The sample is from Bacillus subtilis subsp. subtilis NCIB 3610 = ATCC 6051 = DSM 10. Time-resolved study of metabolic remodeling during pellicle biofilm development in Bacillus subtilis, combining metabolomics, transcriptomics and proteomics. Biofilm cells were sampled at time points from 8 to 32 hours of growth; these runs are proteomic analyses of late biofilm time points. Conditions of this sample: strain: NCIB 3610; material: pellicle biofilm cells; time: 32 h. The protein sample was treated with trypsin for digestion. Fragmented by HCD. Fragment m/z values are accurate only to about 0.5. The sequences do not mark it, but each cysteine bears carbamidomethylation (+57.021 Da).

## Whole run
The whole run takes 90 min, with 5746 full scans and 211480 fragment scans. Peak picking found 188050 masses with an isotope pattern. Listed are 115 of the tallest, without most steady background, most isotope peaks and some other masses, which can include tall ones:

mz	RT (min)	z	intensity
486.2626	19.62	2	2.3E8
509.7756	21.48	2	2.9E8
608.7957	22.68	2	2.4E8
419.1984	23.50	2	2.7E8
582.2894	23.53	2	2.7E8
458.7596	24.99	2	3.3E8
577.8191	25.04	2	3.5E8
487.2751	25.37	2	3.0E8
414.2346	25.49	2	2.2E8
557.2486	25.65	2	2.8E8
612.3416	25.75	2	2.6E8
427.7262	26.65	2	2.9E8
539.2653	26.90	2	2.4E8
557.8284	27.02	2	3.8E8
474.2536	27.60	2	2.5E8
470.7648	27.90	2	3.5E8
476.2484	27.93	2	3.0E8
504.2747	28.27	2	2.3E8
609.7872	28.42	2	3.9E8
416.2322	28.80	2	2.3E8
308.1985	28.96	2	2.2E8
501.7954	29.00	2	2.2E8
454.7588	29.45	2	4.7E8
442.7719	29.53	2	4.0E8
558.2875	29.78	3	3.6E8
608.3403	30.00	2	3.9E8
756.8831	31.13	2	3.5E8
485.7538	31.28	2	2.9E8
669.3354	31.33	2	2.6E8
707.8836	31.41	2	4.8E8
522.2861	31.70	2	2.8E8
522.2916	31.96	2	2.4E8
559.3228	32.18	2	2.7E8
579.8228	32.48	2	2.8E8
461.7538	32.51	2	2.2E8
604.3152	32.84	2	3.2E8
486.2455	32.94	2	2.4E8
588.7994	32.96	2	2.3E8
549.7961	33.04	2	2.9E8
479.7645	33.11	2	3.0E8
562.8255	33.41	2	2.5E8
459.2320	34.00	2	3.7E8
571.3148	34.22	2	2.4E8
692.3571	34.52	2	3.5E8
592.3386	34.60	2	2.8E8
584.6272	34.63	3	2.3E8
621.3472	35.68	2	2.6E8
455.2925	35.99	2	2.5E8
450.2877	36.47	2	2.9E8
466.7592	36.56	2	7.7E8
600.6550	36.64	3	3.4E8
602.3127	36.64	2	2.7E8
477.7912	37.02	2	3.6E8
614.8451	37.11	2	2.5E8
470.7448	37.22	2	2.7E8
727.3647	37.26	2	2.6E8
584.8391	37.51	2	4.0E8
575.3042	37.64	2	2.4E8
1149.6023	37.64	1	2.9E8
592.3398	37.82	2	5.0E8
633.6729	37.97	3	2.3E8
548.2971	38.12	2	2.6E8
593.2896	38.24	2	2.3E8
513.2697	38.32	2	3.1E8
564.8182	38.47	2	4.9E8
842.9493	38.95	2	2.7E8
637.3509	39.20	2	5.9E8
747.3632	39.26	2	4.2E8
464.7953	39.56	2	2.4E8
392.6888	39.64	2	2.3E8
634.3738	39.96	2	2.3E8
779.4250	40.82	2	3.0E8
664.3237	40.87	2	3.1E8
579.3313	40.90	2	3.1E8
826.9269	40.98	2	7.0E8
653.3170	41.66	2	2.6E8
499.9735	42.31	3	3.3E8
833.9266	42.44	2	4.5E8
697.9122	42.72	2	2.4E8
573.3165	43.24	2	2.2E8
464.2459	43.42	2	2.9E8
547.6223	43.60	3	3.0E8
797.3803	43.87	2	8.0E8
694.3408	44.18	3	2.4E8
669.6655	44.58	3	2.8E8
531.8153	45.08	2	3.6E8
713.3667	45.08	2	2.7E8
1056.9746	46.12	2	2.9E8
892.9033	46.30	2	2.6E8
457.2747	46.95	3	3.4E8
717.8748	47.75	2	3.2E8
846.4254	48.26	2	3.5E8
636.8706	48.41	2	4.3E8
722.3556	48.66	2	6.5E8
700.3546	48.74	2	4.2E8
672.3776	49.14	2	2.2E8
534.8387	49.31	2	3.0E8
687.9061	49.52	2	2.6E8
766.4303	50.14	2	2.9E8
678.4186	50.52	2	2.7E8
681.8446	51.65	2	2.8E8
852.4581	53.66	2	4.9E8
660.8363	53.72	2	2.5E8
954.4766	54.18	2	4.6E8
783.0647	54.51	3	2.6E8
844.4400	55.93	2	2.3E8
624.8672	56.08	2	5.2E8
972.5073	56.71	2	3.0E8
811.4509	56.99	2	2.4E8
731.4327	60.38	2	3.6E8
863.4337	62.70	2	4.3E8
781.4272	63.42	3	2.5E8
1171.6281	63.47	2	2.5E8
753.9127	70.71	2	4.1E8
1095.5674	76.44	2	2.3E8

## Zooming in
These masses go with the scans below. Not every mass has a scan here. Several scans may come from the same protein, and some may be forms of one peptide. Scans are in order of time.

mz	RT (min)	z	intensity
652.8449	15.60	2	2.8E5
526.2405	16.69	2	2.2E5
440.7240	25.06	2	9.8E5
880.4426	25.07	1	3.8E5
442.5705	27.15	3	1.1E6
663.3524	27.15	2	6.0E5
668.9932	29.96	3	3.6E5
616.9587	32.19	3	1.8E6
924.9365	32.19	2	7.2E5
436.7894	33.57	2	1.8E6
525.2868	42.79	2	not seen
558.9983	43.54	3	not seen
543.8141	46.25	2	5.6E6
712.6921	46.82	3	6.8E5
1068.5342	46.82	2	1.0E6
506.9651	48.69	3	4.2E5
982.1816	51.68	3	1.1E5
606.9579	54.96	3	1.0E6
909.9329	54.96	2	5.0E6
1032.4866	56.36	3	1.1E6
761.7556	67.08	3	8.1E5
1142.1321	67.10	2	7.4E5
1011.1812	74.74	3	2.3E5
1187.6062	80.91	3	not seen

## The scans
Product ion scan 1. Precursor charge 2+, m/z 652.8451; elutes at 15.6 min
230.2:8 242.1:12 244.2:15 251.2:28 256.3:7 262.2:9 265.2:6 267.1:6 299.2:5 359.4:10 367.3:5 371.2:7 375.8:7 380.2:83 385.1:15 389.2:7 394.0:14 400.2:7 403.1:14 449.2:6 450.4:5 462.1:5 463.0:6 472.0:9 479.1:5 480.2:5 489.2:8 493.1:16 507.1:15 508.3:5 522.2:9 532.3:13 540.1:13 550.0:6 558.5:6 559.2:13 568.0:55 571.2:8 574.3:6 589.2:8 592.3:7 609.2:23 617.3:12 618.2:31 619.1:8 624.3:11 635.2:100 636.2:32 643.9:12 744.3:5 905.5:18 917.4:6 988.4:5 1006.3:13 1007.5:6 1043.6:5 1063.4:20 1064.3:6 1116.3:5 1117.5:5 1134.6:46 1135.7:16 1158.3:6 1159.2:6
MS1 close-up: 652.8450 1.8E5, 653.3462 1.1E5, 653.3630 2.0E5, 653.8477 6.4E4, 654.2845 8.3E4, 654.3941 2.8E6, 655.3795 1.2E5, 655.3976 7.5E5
Peptide call: AVAGTSTRPTTDK
Reliability: 99%
Source protein: Putative rRNA methyltransferase YlbH (ylbH, O34331)
Peaks accounted for: 262.2 -> y2 | 359.4 -> y6(2+) | 905.5 -> y8 | 1006.3 -> y9 | 1063.4 -> y10 | 532.3 -> y10(2+) | 1134.6 -> y11 | 568.0 -> y11(2+) | 617.3 -> y12(2+) | 242.1 -> b3 | 299.2 -> b4 | 400.2 -> b5 | 744.3 -> b8 | 1043.6 -> b11 | 522.2 -> b11(2+) | 244.2 -> y2-H2O | 988.4 -> y9-H2O | 1117.5 -> y11-NH3 | 643.9 -> p-H2O(2+) | 1007.5 -> y9 M+1 | 1064.3 -> y10 M+1 | 1135.7 -> y11 M+1

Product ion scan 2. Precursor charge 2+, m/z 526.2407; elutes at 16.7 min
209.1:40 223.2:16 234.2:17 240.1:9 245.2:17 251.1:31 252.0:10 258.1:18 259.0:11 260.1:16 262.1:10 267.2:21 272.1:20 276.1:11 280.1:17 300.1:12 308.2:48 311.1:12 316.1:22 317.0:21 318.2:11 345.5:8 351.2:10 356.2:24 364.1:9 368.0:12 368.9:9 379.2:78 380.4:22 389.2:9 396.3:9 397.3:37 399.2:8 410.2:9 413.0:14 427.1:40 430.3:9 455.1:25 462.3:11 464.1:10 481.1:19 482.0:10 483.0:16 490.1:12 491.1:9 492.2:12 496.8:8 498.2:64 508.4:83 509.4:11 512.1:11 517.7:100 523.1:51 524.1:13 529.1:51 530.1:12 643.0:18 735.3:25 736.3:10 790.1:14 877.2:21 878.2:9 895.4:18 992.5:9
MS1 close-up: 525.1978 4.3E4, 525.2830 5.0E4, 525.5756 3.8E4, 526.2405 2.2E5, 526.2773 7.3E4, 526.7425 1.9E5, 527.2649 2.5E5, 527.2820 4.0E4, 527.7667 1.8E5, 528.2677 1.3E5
Peptide call: RCPDNFSR
Reliability: 99%
Source protein: Uncharacterized HTH-type transcriptional regulator YdeE (ydeE, P96662)
Peaks accounted for: 523.1 -> y4 | 735.3 -> y6 | 895.4 -> y7 | 317.0 -> b2 | 529.1 -> b4 | 643.0 -> b5 | 790.1 -> b6 | 877.2 -> b7 | 300.1 -> b2-NH3 | 262.1 -> y2 or y4(2+) | 524.1 -> y4 M+1 | 530.1 -> b4 M+1 | 736.3 -> y6 M+1

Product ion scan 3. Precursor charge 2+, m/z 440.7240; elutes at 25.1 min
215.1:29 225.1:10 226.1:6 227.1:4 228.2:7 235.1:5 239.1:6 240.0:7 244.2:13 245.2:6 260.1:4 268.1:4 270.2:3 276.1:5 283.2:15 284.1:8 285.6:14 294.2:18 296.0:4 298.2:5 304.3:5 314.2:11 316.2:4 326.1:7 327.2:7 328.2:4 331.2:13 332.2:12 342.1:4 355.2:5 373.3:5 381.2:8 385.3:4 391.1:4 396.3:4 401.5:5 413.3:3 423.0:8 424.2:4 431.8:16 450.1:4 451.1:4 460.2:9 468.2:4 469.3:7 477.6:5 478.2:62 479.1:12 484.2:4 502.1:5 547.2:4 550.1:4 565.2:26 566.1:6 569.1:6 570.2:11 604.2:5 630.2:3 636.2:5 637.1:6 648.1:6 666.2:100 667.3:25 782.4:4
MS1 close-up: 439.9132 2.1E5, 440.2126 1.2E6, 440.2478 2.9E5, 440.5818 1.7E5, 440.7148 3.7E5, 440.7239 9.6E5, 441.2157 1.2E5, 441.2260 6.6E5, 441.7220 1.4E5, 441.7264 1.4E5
Peptide call: DVTSPSFK
Reliability: 99%
Source protein: Uncharacterized HTH-type transcriptional regulator YdeE (ydeE, P96662)
Peaks accounted for: 294.2 -> y2 | 381.2 -> y3 | 478.2 -> y4 | 565.2 -> y5 | 283.2 -> y5(2+) | 666.2 -> y6 | 215.1 -> b2 | 316.2 -> b3 | 276.1 -> y2-H2O | 460.2 -> y4-H2O | 298.2 -> b3-H2O | 569.1 -> b6-H2O | 431.8 -> p-H2O(2+) | 479.1 -> y4 M+1 | 566.1 -> y5 M+1 | 667.3 -> y6 M+1

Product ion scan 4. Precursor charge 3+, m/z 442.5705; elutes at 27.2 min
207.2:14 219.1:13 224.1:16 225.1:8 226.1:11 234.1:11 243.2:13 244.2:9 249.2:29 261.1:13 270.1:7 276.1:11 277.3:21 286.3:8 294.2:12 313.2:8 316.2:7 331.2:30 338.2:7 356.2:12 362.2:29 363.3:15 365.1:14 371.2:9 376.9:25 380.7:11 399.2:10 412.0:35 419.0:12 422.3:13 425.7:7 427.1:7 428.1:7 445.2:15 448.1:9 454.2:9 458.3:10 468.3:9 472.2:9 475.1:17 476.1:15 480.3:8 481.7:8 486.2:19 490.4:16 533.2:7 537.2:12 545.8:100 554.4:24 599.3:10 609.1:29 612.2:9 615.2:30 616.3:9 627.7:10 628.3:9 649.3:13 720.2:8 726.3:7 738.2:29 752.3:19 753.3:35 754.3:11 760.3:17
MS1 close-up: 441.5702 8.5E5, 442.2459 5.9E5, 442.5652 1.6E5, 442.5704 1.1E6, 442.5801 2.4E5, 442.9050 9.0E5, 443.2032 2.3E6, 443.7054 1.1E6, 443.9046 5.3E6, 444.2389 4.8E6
Peptide call: AFQNLHGINPSK
Reliability: 99%
Source protein: Uncharacterized HTH-type transcriptional regulator YdeE (ydeE, P96662)
Peaks accounted for: 234.1 -> y2 | 331.2 -> y3 | 445.2 -> y4 | 615.2 -> y6 | 752.3 -> y7 | 376.9 -> y7(2+) | 490.4 -> y9(2+) | 554.4 -> y10(2+) | 627.7 -> y11(2+) | 219.1 -> b2 | 356.2 -> b6(2+) | 313.2 -> y3-H2O | 427.1 -> y4-H2O | 545.8 -> y10-NH3(2+) or y10-H2O(2+) | 616.3 -> y6 M+1

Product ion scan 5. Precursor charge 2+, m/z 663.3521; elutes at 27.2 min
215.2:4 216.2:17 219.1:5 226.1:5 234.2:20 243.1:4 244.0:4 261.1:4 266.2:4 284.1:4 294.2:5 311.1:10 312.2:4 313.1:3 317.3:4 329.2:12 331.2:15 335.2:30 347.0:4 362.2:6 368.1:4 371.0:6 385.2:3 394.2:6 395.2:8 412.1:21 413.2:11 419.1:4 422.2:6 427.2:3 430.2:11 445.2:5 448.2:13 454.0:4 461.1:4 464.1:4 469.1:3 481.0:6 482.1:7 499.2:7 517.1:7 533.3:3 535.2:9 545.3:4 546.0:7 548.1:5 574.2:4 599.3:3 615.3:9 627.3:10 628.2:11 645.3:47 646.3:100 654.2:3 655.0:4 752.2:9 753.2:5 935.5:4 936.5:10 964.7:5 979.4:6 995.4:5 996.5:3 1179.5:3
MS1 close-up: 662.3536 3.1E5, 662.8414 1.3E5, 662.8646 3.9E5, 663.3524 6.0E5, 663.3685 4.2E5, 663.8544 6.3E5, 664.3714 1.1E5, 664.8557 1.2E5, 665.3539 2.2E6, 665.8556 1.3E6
The same neutral mass as scan 4, in a different charge state and at about the same time. Recurring here: scan 4's b2, y2, y3, y4, y6 and y7.
Peptide call: AFQNLHGINPSK
Reliability: 99%
Source protein: Uncharacterized HTH-type transcriptional regulator YdeE (ydeE, P96662)
Peaks accounted for: 234.2 -> y2 | 331.2 -> y3 | 445.2 -> y4 | 615.3 -> y6 | 752.2 -> y7 | 979.4 -> y9 | 628.2 -> y11(2+) | 219.1 -> b2 | 574.2 -> b5 | 995.4 -> b9 | 1179.5 -> b11 | 216.2 -> y2-H2O | 427.2 -> y4-H2O | 329.2 -> b3-H2O | 753.2 -> y7 M+1 | 996.5 -> b9 M+1

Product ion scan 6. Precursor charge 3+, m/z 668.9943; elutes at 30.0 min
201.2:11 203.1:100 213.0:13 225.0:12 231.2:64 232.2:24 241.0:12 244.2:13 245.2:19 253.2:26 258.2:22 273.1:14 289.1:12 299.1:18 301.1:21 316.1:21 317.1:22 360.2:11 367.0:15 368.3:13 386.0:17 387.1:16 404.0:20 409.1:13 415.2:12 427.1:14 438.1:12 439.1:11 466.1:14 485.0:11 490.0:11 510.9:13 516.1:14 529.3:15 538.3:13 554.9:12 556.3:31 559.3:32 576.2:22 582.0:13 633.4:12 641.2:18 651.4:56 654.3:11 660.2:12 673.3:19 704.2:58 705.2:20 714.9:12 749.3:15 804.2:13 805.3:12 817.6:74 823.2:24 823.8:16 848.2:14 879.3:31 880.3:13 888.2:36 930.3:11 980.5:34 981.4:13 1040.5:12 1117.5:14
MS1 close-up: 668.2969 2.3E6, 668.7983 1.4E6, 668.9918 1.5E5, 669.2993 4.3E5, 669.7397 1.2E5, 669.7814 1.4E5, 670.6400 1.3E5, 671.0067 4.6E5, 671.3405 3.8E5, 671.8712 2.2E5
Peptide call: TEENGELDHYIGAATTKR
Reliability: 98%
Source protein: Uncharacterized HTH-type transcriptional regulator YdeE (ydeE, P96662)
Peaks accounted for: 404.0 -> y3 | 253.2 -> y4(2+) | 576.2 -> y5 | 704.2 -> y7 | 817.6 -> y8 | 980.5 -> y9 | 1117.5 -> y10 | 559.3 -> y10(2+) | 673.3 -> y12(2+) | 823.2 -> y15(2+) | 231.2 -> b2 | 360.2 -> b3 | 660.2 -> b6 | 888.2 -> b8 | 651.4 -> b11(2+) | 213.0 -> b2-H2O | 203.1 -> a2 | 705.2 -> y7 M+1 | 981.4 -> y9 M+1

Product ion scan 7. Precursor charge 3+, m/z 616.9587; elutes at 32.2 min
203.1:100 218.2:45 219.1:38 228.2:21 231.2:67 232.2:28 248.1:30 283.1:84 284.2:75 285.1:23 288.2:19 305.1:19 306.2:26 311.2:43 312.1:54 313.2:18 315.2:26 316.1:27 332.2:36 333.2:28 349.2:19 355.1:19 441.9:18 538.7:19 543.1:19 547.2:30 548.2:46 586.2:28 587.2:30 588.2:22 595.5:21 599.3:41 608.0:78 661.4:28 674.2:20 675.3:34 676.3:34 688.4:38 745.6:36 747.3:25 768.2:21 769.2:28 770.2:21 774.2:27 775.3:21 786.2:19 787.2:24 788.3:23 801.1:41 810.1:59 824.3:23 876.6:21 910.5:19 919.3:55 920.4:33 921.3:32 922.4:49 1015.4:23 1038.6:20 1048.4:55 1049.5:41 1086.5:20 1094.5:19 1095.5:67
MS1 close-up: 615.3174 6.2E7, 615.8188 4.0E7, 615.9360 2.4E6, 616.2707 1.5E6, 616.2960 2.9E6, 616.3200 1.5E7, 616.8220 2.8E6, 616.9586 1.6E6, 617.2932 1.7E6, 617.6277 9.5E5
Relative to scan 6, this peptide measures about 156.11 Da lighter. The peaks in common include that scan's b2. Shifted by that mass, divided by the ion's charge: that scan's y3 to 248.1 (y2 here), y7 to 548.2 (y6 here), y8 to 661.4 (y7 here), y9 to 824.3 (y8 here), y12(2+) to 595.5 (y11(2+) here).
Peptide call: TEENGELDHYIGAATTK
Reliability: 99%
Source protein: Uncharacterized HTH-type transcriptional regulator YdeE (ydeE, P96662)
Peaks accounted for: 248.1 -> y2 | 349.2 -> y3 | 548.2 -> y6 | 661.4 -> y7 | 824.3 -> y8 | 538.7 -> y10(2+) | 595.5 -> y11(2+) | 688.4 -> y13(2+) | 745.6 -> y14(2+) | 810.1 -> y15(2+) | 231.2 -> b2 | 203.1 -> a2 | 332.2 -> a3

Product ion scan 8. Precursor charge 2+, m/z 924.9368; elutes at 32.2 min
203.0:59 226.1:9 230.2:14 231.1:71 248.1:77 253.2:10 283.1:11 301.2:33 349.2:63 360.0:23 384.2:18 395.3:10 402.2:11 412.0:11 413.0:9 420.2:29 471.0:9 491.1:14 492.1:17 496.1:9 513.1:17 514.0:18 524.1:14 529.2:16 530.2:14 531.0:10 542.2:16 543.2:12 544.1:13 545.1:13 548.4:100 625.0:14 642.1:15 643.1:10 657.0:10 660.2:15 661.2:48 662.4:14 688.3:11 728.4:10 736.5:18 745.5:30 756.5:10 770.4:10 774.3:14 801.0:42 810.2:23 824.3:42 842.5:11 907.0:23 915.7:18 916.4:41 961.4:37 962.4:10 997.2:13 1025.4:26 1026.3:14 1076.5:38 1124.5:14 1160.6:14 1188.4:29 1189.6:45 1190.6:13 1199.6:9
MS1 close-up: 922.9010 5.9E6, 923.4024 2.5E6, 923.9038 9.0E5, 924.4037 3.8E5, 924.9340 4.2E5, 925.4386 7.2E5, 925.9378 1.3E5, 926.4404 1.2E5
The same neutral mass as scan 7, in a different charge state and at about the same time. Recurring here: scan 7's b2, y2, y3, y6, y7, y8 and y13(2+).
Peptide call: TEENGELDHYIGAATTK
Reliability: 99%
Source protein: Uncharacterized HTH-type transcriptional regulator YdeE (ydeE, P96662)
Peaks accounted for: 248.1 -> y2 | 349.2 -> y3 | 420.2 -> y4 | 491.1 -> y5 | 548.4 -> y6 | 661.2 -> y7 | 824.3 -> y8 | 961.4 -> y9 | 1076.5 -> y10 | 1189.6 -> y11 | 688.3 -> y13(2+) | 231.1 -> b2 | 360.0 -> b3 | 660.2 -> b6 | 1025.4 -> b9 | 1188.4 -> b10 | 230.2 -> y2-H2O | 402.2 -> y4-H2O | 513.1 -> b5-H2O | 514.0 -> b5-NH3 | 642.1 -> b6-H2O | 203.0 -> a2 | 962.4 -> y9 M+1 | 1026.3 -> b9 M+1 | 1190.6 -> y11 M+1

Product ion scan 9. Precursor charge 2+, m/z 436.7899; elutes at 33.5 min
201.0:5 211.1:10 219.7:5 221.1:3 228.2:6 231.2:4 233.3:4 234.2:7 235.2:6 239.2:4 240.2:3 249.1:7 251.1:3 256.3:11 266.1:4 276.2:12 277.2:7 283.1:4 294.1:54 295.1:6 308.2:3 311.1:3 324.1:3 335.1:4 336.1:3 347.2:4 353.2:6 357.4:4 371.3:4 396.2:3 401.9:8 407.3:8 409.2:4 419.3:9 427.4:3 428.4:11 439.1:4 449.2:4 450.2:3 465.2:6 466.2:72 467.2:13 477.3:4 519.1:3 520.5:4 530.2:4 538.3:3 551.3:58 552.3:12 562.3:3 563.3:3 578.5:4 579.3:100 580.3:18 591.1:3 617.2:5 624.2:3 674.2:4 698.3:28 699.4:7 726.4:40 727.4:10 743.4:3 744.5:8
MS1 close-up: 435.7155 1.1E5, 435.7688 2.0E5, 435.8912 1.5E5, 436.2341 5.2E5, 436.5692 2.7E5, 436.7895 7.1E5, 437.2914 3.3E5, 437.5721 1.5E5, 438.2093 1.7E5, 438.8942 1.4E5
Peptide call: RVPIIFK
Reliability: 99%
Source protein: Uncharacterized HTH-type transcriptional regulator YdeE (ydeE, P96662)
Peaks accounted for: 294.1 -> y2 | 407.3 -> y3 | 256.3 -> b2 | 353.2 -> b3 | 466.2 -> b4 | 579.3 -> b5 | 726.4 -> b6 | 276.2 -> y2-H2O | 335.1 -> b3-H2O | 228.2 -> a2 | 467.2 -> b4 M+1 | 580.3 -> b5 M+1 | 727.4 -> b6 M+1

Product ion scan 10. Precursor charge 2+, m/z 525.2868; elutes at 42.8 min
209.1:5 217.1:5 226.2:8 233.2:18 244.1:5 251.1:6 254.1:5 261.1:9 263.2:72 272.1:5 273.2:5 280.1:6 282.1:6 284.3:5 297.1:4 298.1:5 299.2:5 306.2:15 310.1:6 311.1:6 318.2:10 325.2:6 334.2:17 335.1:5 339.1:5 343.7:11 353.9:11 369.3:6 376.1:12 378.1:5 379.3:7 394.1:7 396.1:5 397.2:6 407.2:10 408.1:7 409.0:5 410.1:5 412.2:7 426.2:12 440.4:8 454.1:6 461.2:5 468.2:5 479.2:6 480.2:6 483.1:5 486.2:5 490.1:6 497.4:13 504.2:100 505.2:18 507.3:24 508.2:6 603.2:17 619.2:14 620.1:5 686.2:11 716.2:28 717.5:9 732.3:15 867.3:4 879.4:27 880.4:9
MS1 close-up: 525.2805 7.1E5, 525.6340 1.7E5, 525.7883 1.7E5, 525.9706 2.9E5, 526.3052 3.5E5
Peptide call: GIFLDPPYK
Reliability: 99%
Source protein: Putative rRNA methyltransferase YlbH (ylbH, O34331)
Peaks accounted for: 310.1 -> y2 | 407.2 -> y3 | 504.2 -> y4 | 619.2 -> y5 | 732.3 -> y6 | 879.4 -> y7 | 440.4 -> y7(2+) | 318.2 -> b3 | 486.2 -> y4-H2O | 505.2 -> y4 M+1 | 620.1 -> y5 M+1 | 880.4 -> y7 M+1

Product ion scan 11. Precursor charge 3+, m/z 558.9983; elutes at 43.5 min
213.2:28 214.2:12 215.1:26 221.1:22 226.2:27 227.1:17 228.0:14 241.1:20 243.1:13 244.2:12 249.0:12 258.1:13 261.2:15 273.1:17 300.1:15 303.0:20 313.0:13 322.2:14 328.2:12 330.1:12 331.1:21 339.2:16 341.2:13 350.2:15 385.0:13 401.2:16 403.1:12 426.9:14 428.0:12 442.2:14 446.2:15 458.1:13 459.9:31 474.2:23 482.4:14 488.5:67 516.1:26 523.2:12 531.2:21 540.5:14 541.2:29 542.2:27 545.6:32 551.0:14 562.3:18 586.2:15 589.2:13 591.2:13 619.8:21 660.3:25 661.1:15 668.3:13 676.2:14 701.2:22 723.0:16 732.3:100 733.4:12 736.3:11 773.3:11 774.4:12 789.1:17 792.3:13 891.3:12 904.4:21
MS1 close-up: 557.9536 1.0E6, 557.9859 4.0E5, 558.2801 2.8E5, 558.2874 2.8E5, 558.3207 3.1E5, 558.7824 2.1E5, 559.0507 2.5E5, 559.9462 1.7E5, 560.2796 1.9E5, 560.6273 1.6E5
Peptide call: VLPQLHTLLWGNKR
Reliability: 95%
Source protein: 7-carboxy-7-deazaguanine synthase (queE, O31677)
Peaks accounted for: 303.0 -> y2 | 474.2 -> y4 | 660.3 -> y5 | 773.3 -> y6 | 732.3 -> y12(2+) | 488.5 -> y12(3+) | 213.2 -> b2

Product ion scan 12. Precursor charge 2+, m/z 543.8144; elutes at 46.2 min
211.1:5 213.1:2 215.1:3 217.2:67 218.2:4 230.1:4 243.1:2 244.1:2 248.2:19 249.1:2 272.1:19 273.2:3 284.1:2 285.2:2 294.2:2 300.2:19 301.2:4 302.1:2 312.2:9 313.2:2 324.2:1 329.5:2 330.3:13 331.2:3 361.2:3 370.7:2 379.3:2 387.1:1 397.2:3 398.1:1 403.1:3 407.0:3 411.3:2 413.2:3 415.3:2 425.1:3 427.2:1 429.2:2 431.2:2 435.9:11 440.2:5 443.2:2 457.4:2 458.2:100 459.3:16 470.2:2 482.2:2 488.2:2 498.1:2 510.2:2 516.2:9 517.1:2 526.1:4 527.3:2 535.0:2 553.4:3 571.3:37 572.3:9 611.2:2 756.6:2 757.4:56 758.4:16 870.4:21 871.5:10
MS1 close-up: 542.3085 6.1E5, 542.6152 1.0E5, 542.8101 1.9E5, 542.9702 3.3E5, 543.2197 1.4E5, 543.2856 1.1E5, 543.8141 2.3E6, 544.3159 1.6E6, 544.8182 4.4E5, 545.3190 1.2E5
Peptide call: SEIWIPITK
Reliability: 99%
Source protein: Uncharacterized HTH-type transcriptional regulator YdeE (ydeE, P96662)
Peaks accounted for: 248.2 -> y2 | 361.2 -> y3 | 458.2 -> y4 | 571.3 -> y5 | 757.4 -> y6 | 870.4 -> y7 | 435.9 -> y7(2+) | 217.2 -> b2 | 330.3 -> b3 | 516.2 -> b4 | 440.2 -> y4-H2O | 553.4 -> y5-H2O | 312.2 -> b3-H2O | 498.1 -> b4-H2O | 459.3 -> y4 M+1 | 517.1 -> b4 M+1 | 572.3 -> y5 M+1 | 758.4 -> y6 M+1 | 871.5 -> y7 M+1

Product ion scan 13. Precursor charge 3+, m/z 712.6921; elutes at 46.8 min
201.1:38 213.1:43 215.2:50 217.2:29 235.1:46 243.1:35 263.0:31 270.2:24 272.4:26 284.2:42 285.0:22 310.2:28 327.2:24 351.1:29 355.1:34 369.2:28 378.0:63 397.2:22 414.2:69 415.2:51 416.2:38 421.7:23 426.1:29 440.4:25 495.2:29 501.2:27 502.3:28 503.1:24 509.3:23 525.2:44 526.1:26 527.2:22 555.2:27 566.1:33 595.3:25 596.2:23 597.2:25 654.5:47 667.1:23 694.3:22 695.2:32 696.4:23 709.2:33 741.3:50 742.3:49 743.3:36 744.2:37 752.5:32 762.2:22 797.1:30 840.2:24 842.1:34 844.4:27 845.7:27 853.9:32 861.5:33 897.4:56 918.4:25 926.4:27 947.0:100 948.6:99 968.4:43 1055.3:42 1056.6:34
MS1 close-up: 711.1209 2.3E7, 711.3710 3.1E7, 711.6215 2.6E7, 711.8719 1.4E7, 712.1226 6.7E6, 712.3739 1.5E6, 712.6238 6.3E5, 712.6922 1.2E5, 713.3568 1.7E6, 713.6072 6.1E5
Peptide call: ELSNVAPSGLISASTNFSEGR
Reliability: 90%
Source protein: Uncharacterized HTH-type transcriptional regulator YdeE (ydeE, P96662)
Peaks accounted for: 595.3 -> y5 | 709.2 -> y6 | 897.4 -> y8 | 968.4 -> y9 | 1055.3 -> y10 | 243.1 -> b2 | 426.1 -> b4-H2O | 597.2 -> b6-NH3 | 694.3 -> b7-NH3 | 762.2 -> y15(2+) or b16-H2O(2+)

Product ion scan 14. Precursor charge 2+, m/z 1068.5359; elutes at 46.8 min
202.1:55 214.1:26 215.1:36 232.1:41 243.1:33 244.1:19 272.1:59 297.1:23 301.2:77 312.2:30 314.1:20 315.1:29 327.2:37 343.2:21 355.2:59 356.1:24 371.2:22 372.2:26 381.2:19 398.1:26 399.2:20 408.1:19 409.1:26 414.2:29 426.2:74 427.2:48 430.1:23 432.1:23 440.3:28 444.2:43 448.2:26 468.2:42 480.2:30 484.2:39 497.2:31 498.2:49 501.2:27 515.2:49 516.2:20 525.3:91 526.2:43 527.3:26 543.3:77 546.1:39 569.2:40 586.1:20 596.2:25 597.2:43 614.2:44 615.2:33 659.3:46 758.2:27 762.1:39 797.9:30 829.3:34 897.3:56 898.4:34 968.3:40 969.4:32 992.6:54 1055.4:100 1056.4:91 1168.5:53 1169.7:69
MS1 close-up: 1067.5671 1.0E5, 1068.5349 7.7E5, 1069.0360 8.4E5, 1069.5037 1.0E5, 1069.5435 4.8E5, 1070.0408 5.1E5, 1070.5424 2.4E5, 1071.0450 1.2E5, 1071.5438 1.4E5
Same neutral mass as scan 13, at another charge and at about the same time. Shared peaks include scan 13's b2, y8, y9 and y10.
Peptide call: ELSNVAPSGLISASTNFSEGR
Reliability: 99%
Source protein: Uncharacterized HTH-type transcriptional regulator YdeE (ydeE, P96662)
Peaks accounted for: 232.1 -> y2 | 448.2 -> y4 | 897.3 -> y8 | 968.3 -> y9 | 1055.4 -> y10 | 762.1 -> y15(2+) | 243.1 -> b2 | 444.2 -> b4 | 543.3 -> b5 | 614.2 -> b6 | 214.1 -> y2-H2O | 343.2 -> y3-H2O | 430.1 -> y4-H2O | 312.2 -> b3-H2O | 596.2 -> b6-H2O | 215.1 -> a2 | 515.2 -> a5 | 1168.5 -> y11 or b12 | 898.4 -> y8 M+1 | 969.4 -> y9 M+1

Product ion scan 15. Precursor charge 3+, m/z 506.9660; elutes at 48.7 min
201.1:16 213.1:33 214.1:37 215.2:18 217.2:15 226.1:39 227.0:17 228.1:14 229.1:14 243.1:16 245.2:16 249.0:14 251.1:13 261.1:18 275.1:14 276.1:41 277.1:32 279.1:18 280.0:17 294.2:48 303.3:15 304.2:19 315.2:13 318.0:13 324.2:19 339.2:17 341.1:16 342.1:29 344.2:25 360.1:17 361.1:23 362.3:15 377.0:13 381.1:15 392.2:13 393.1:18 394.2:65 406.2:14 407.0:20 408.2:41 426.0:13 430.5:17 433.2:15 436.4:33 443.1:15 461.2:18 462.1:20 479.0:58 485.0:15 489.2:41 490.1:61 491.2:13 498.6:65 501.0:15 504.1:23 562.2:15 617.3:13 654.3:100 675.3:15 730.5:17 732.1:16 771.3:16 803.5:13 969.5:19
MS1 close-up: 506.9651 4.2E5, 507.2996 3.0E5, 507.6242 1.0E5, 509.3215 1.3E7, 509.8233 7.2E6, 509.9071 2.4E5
Relative to scan 11, this peptide measures about 156.10 Da lighter. Recurring here: scan 11's b2. Shifted by that mass, divided by the ion's charge: scan 11's y4 to 318.0 (y3 here), y5 to 504.1 (y4 here), y6 to 617.3 (y5 here), y12(2+) to 654.3 (y11(2+) here), y12(3+) to 436.4 (y11(3+) here).
Peptide call: VLPQLHTLLWGNK
Reliability: 99%
Source protein: 7-carboxy-7-deazaguanine synthase (queE, O31677)
Peaks accounted for: 261.1 -> y2 | 318.0 -> y3 | 504.1 -> y4 | 617.3 -> y5 | 730.5 -> y6 | 485.0 -> y8(2+) | 654.3 -> y11(2+) | 436.4 -> y11(3+) | 213.1 -> b2 | 501.0 -> p-H2O(3+)

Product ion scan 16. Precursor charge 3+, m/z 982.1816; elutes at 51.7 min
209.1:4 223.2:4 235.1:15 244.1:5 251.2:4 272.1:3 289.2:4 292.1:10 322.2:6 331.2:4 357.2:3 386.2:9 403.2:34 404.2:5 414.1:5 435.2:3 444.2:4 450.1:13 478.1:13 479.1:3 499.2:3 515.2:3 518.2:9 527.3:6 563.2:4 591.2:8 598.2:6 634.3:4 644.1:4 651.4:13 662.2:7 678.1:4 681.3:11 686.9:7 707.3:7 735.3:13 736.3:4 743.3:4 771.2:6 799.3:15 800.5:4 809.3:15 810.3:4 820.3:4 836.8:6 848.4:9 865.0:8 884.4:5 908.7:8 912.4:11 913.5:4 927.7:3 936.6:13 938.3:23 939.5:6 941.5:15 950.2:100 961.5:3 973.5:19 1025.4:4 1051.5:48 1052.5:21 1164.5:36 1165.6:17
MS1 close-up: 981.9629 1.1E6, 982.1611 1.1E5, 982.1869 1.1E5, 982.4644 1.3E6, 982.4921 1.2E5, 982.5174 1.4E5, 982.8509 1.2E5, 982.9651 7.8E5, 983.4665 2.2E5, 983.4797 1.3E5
Peptide call: no confident match

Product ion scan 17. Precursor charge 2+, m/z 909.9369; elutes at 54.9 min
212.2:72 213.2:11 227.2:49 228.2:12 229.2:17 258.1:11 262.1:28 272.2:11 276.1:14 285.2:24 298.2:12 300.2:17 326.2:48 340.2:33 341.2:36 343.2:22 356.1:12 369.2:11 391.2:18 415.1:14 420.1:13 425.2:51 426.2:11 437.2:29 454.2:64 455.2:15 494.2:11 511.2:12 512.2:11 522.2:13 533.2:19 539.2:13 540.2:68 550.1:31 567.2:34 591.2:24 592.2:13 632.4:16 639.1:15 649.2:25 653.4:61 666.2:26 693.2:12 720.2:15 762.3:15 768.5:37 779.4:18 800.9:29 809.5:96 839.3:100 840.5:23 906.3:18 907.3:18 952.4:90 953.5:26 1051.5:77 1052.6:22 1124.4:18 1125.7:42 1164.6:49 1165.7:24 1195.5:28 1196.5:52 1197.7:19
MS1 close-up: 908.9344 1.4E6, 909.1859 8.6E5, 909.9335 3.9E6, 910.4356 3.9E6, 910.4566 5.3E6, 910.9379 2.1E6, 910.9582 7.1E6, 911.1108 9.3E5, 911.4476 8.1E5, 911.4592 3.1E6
Peptide call: GINPEIASMWESLDEK
Reliability: 90%
Source protein: Uncharacterized HTH-type transcriptional regulator YdeE (ydeE, P96662)
Peaks accounted for: 276.1 -> y2 | 391.2 -> y3 | 591.2 -> y5 | 720.2 -> y6 | 906.3 -> y7 | 1124.4 -> y9 | 1195.5 -> y10 | 285.2 -> b3 | 511.2 -> b5 | 258.1 -> y2-H2O | 494.2 -> b5-NH3

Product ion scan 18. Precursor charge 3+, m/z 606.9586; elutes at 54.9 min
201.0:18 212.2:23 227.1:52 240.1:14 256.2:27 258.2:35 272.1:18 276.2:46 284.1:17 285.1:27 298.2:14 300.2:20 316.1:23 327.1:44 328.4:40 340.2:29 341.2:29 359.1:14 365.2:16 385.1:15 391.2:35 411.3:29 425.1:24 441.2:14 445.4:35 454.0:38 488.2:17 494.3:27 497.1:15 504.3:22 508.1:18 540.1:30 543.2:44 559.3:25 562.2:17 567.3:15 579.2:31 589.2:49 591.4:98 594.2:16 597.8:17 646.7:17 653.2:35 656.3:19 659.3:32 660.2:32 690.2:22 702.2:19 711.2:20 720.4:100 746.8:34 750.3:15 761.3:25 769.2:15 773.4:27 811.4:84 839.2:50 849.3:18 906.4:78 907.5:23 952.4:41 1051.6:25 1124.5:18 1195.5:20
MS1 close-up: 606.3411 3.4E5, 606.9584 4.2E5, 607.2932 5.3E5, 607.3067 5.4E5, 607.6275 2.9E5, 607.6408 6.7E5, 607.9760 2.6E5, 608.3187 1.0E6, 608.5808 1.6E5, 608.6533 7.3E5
The same neutral mass as scan 17, in a different charge state and at about the same time. Shared peaks include that scan's b3, y2, y3, y5, y6, y7, y9 and y10.
Peptide call: GINPEIASMWESLDEK
Reliability: 99%
Source protein: Uncharacterized HTH-type transcriptional regulator YdeE (ydeE, P96662)
Peaks accounted for: 276.2 -> y2 | 391.2 -> y3 | 504.3 -> y4 | 591.4 -> y5 | 720.4 -> y6 | 906.4 -> y7 | 454.0 -> y7(2+) | 1124.5 -> y9 | 1195.5 -> y10 | 285.1 -> b3 | 365.2 -> b4-NH3 | 494.3 -> b5-NH3 | 907.5 -> y7 M+1

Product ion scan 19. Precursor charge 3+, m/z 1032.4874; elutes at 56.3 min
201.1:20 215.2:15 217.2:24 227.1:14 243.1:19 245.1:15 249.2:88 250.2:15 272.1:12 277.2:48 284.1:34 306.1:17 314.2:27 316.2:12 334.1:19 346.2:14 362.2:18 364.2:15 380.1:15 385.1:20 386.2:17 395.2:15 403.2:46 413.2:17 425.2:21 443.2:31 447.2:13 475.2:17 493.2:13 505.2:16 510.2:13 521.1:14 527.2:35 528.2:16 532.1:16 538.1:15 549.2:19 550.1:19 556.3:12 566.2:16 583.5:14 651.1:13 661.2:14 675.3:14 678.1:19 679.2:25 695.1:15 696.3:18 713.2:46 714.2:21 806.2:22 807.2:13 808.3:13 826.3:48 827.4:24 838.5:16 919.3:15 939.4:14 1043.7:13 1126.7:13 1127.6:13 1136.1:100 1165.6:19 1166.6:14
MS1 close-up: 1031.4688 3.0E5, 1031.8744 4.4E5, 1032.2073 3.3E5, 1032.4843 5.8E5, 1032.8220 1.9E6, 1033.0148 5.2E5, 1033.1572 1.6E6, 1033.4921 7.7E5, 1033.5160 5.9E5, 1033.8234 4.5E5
Peptide call: IYSEWFPSSNYEQIEGPEILWNEHK
Reliability: 99%
Source protein: Uncharacterized HTH-type transcriptional regulator YdeE (ydeE, P96662)
Peaks accounted for: 284.1 -> y2 | 413.2 -> y3 | 527.2 -> y4 | 713.2 -> y5 | 939.4 -> y7 | 1165.6 -> y9 | 1043.7 -> y17(2+) | 277.2 -> b2 | 364.2 -> b3 | 493.2 -> b4 | 679.2 -> b5 | 510.2 -> y4-NH3 | 475.2 -> b4-H2O | 661.2 -> b5-H2O | 249.2 -> a2 | 696.3 -> y5-NH3 or y17(3+) | 808.3 -> b6-H2O or y6-H2O | 826.3 -> b6 or y6 | 528.2 -> y4 M+1 | 714.2 -> y5 M+1 | 1166.6 -> y9 M+1

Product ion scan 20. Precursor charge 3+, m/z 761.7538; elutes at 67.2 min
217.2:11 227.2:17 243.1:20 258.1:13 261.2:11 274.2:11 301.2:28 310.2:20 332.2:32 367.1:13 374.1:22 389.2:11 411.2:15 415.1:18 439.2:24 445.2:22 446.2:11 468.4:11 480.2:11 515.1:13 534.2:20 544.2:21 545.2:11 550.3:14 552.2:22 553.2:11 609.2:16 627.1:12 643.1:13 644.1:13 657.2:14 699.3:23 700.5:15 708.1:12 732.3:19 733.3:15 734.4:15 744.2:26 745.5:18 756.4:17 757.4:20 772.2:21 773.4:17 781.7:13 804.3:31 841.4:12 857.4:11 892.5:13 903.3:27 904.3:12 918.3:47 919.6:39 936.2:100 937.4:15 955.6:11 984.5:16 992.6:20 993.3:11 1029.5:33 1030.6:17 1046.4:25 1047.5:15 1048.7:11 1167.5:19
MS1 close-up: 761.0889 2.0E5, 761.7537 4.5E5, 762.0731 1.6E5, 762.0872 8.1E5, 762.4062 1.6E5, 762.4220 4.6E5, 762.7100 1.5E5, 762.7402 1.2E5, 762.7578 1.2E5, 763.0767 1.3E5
Peptide call: GIPVLEIFGPTIQGEGMVIGQK
Reliability: 99%
Source protein: 7-carboxy-7-deazaguanine synthase (queE, O31677)
Peaks accounted for: 332.2 -> y3 | 445.2 -> y4 | 544.2 -> y5 | 732.3 -> y7 | 918.3 -> y9 | 1046.4 -> y10 | 708.1 -> y14(2+) | 367.1 -> b4 | 480.2 -> b5 | 609.2 -> b6 | 919.6 -> b18(2+) | 841.4 -> a8 | 1047.5 -> y10 M+1

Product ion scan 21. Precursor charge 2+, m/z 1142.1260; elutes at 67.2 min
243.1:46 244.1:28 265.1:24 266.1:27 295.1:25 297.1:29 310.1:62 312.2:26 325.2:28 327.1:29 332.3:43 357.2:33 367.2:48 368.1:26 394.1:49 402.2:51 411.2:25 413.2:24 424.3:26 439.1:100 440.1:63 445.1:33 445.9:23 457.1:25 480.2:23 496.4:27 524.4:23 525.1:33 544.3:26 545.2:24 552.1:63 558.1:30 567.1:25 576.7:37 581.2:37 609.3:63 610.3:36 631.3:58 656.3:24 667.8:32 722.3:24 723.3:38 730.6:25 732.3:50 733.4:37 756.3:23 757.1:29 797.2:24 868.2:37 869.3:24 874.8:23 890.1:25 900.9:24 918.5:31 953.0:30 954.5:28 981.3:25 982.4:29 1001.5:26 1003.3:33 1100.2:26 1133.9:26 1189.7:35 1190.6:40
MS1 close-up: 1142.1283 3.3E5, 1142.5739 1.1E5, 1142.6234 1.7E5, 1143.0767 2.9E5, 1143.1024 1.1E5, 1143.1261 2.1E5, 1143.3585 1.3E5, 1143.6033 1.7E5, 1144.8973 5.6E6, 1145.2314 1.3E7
The same neutral mass as scan 20, at another charge and at about the same time. Shared peaks include scan 20's b4, b5, b6, y3, y4, y5, y7 and y9.
Peptide call: GIPVLEIFGPTIQGEGMVIGQK
Reliability: 99%
Source protein: 7-carboxy-7-deazaguanine synthase (queE, O31677)
Peaks accounted for: 332.3 -> y3 | 445.1 -> y4 | 544.3 -> y5 | 732.3 -> y7 | 918.5 -> y9 | 367.2 -> b4 | 480.2 -> b5 | 609.3 -> b6 | 722.3 -> b7 | 1133.9 -> p-NH3(2+)

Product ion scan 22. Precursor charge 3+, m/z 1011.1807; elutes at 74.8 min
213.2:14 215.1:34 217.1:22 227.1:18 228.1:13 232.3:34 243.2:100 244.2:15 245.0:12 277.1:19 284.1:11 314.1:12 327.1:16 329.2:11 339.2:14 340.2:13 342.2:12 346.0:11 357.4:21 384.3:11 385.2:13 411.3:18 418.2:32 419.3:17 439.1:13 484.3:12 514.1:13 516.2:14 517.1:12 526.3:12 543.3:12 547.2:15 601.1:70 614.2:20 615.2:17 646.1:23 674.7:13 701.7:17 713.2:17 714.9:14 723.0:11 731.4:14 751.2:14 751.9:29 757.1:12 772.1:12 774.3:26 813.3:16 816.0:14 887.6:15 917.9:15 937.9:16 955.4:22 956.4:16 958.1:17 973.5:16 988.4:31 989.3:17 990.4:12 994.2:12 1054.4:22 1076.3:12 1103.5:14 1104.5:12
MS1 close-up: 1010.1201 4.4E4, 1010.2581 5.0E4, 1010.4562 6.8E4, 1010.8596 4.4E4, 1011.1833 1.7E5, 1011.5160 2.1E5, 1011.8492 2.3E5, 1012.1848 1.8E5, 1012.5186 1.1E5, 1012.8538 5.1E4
Peptide call: LEVPASTWAVFESIGPFPDTLQEVWGR
Reliability: 99%
Source protein: Uncharacterized HTH-type transcriptional regulator YdeE (ydeE, P96662)
Peaks accounted for: 232.3 -> y2 | 418.2 -> y3 | 646.1 -> y5 | 774.3 -> y6 | 887.6 -> y7 | 988.4 -> y8 | 1103.5 -> y9 | 751.2 -> y13(2+) | 243.2 -> b2 | 342.2 -> b3 | 439.1 -> b4 | 955.4 -> b9 | 1054.4 -> b10 | 215.1 -> a2 | 314.1 -> a3 | 601.1 -> y10(2+) or b11(2+) | 956.4 -> b9 M+1 | 1104.5 -> y9 M+1

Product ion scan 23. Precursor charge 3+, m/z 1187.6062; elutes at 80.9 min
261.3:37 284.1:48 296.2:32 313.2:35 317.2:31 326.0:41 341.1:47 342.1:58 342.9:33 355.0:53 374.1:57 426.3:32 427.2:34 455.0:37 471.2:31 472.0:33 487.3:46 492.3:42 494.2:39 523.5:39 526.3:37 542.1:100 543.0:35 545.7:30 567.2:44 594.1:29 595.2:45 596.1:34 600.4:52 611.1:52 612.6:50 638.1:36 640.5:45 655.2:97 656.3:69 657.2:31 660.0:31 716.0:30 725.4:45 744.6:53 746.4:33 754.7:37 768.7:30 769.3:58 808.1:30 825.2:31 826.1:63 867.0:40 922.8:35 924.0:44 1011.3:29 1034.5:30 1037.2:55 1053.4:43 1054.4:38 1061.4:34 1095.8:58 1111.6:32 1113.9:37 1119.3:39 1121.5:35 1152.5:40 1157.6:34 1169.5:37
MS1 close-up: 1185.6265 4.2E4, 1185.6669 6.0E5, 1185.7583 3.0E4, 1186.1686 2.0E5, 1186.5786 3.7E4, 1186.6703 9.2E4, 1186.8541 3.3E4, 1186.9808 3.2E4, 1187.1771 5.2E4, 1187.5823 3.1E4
Peptide call: no reliable match

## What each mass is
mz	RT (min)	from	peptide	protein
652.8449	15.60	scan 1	AVAGTSTRPTTDK	ylbH
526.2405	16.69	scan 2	RCPDNFSR	ydeE
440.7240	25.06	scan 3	DVTSPSFK	ydeE
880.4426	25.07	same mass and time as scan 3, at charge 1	DVTSPSFK	ydeE
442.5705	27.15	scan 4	AFQNLHGINPSK	ydeE
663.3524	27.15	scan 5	AFQNLHGINPSK	ydeE
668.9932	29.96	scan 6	TEENGELDHYIGAATTKR	ydeE
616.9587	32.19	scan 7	TEENGELDHYIGAATTK	ydeE
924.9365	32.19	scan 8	TEENGELDHYIGAATTK	ydeE
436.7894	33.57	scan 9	RVPIIFK	ydeE
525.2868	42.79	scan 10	GIFLDPPYK	ylbH
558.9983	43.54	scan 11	VLPQLHTLLWGNKR	queE
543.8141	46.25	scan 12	SEIWIPITK	ydeE
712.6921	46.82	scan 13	ELSNVAPSGLISASTNFSEGR	ydeE
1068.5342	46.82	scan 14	ELSNVAPSGLISASTNFSEGR	ydeE
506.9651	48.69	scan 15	VLPQLHTLLWGNK	queE
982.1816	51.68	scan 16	unlabelled	-
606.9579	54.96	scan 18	GINPEIASMWESLDEK	ydeE
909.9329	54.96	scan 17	GINPEIASMWESLDEK	ydeE
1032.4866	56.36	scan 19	IYSEWFPSSNYEQIEGPEILWNEHK	ydeE
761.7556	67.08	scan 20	GIPVLEIFGPTIQGEGMVIGQK	queE
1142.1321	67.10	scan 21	GIPVLEIFGPTIQGEGMVIGQK	queE
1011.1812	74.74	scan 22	LEVPASTWAVFESIGPFPDTLQEVWGR	ydeE
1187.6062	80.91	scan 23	unlabelled	-

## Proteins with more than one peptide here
- Scans 1 and 10: 2 peptides of Putative rRNA methyltransferase YlbH (ylbH, O34331). These scans cover residues 15-27 and 116-124 of its 184 residues.
- Scans 2, 3, 4, 5, 6, 7, 8, 9, 12, 13, 14, 17, 18, 19 and 22: 11 peptides of Uncharacterized HTH-type transcriptional regulator YdeE (ydeE, P96662). These scans cover residues 91-102, 146-168 and 175-289 of its 290 residues.
- Scans 11, 15, 20 and 21: 3 peptides of 7-carboxy-7-deazaguanine synthase (queE, O31677). These scans cover residues 4-25 and 228-241 of its 243 residues.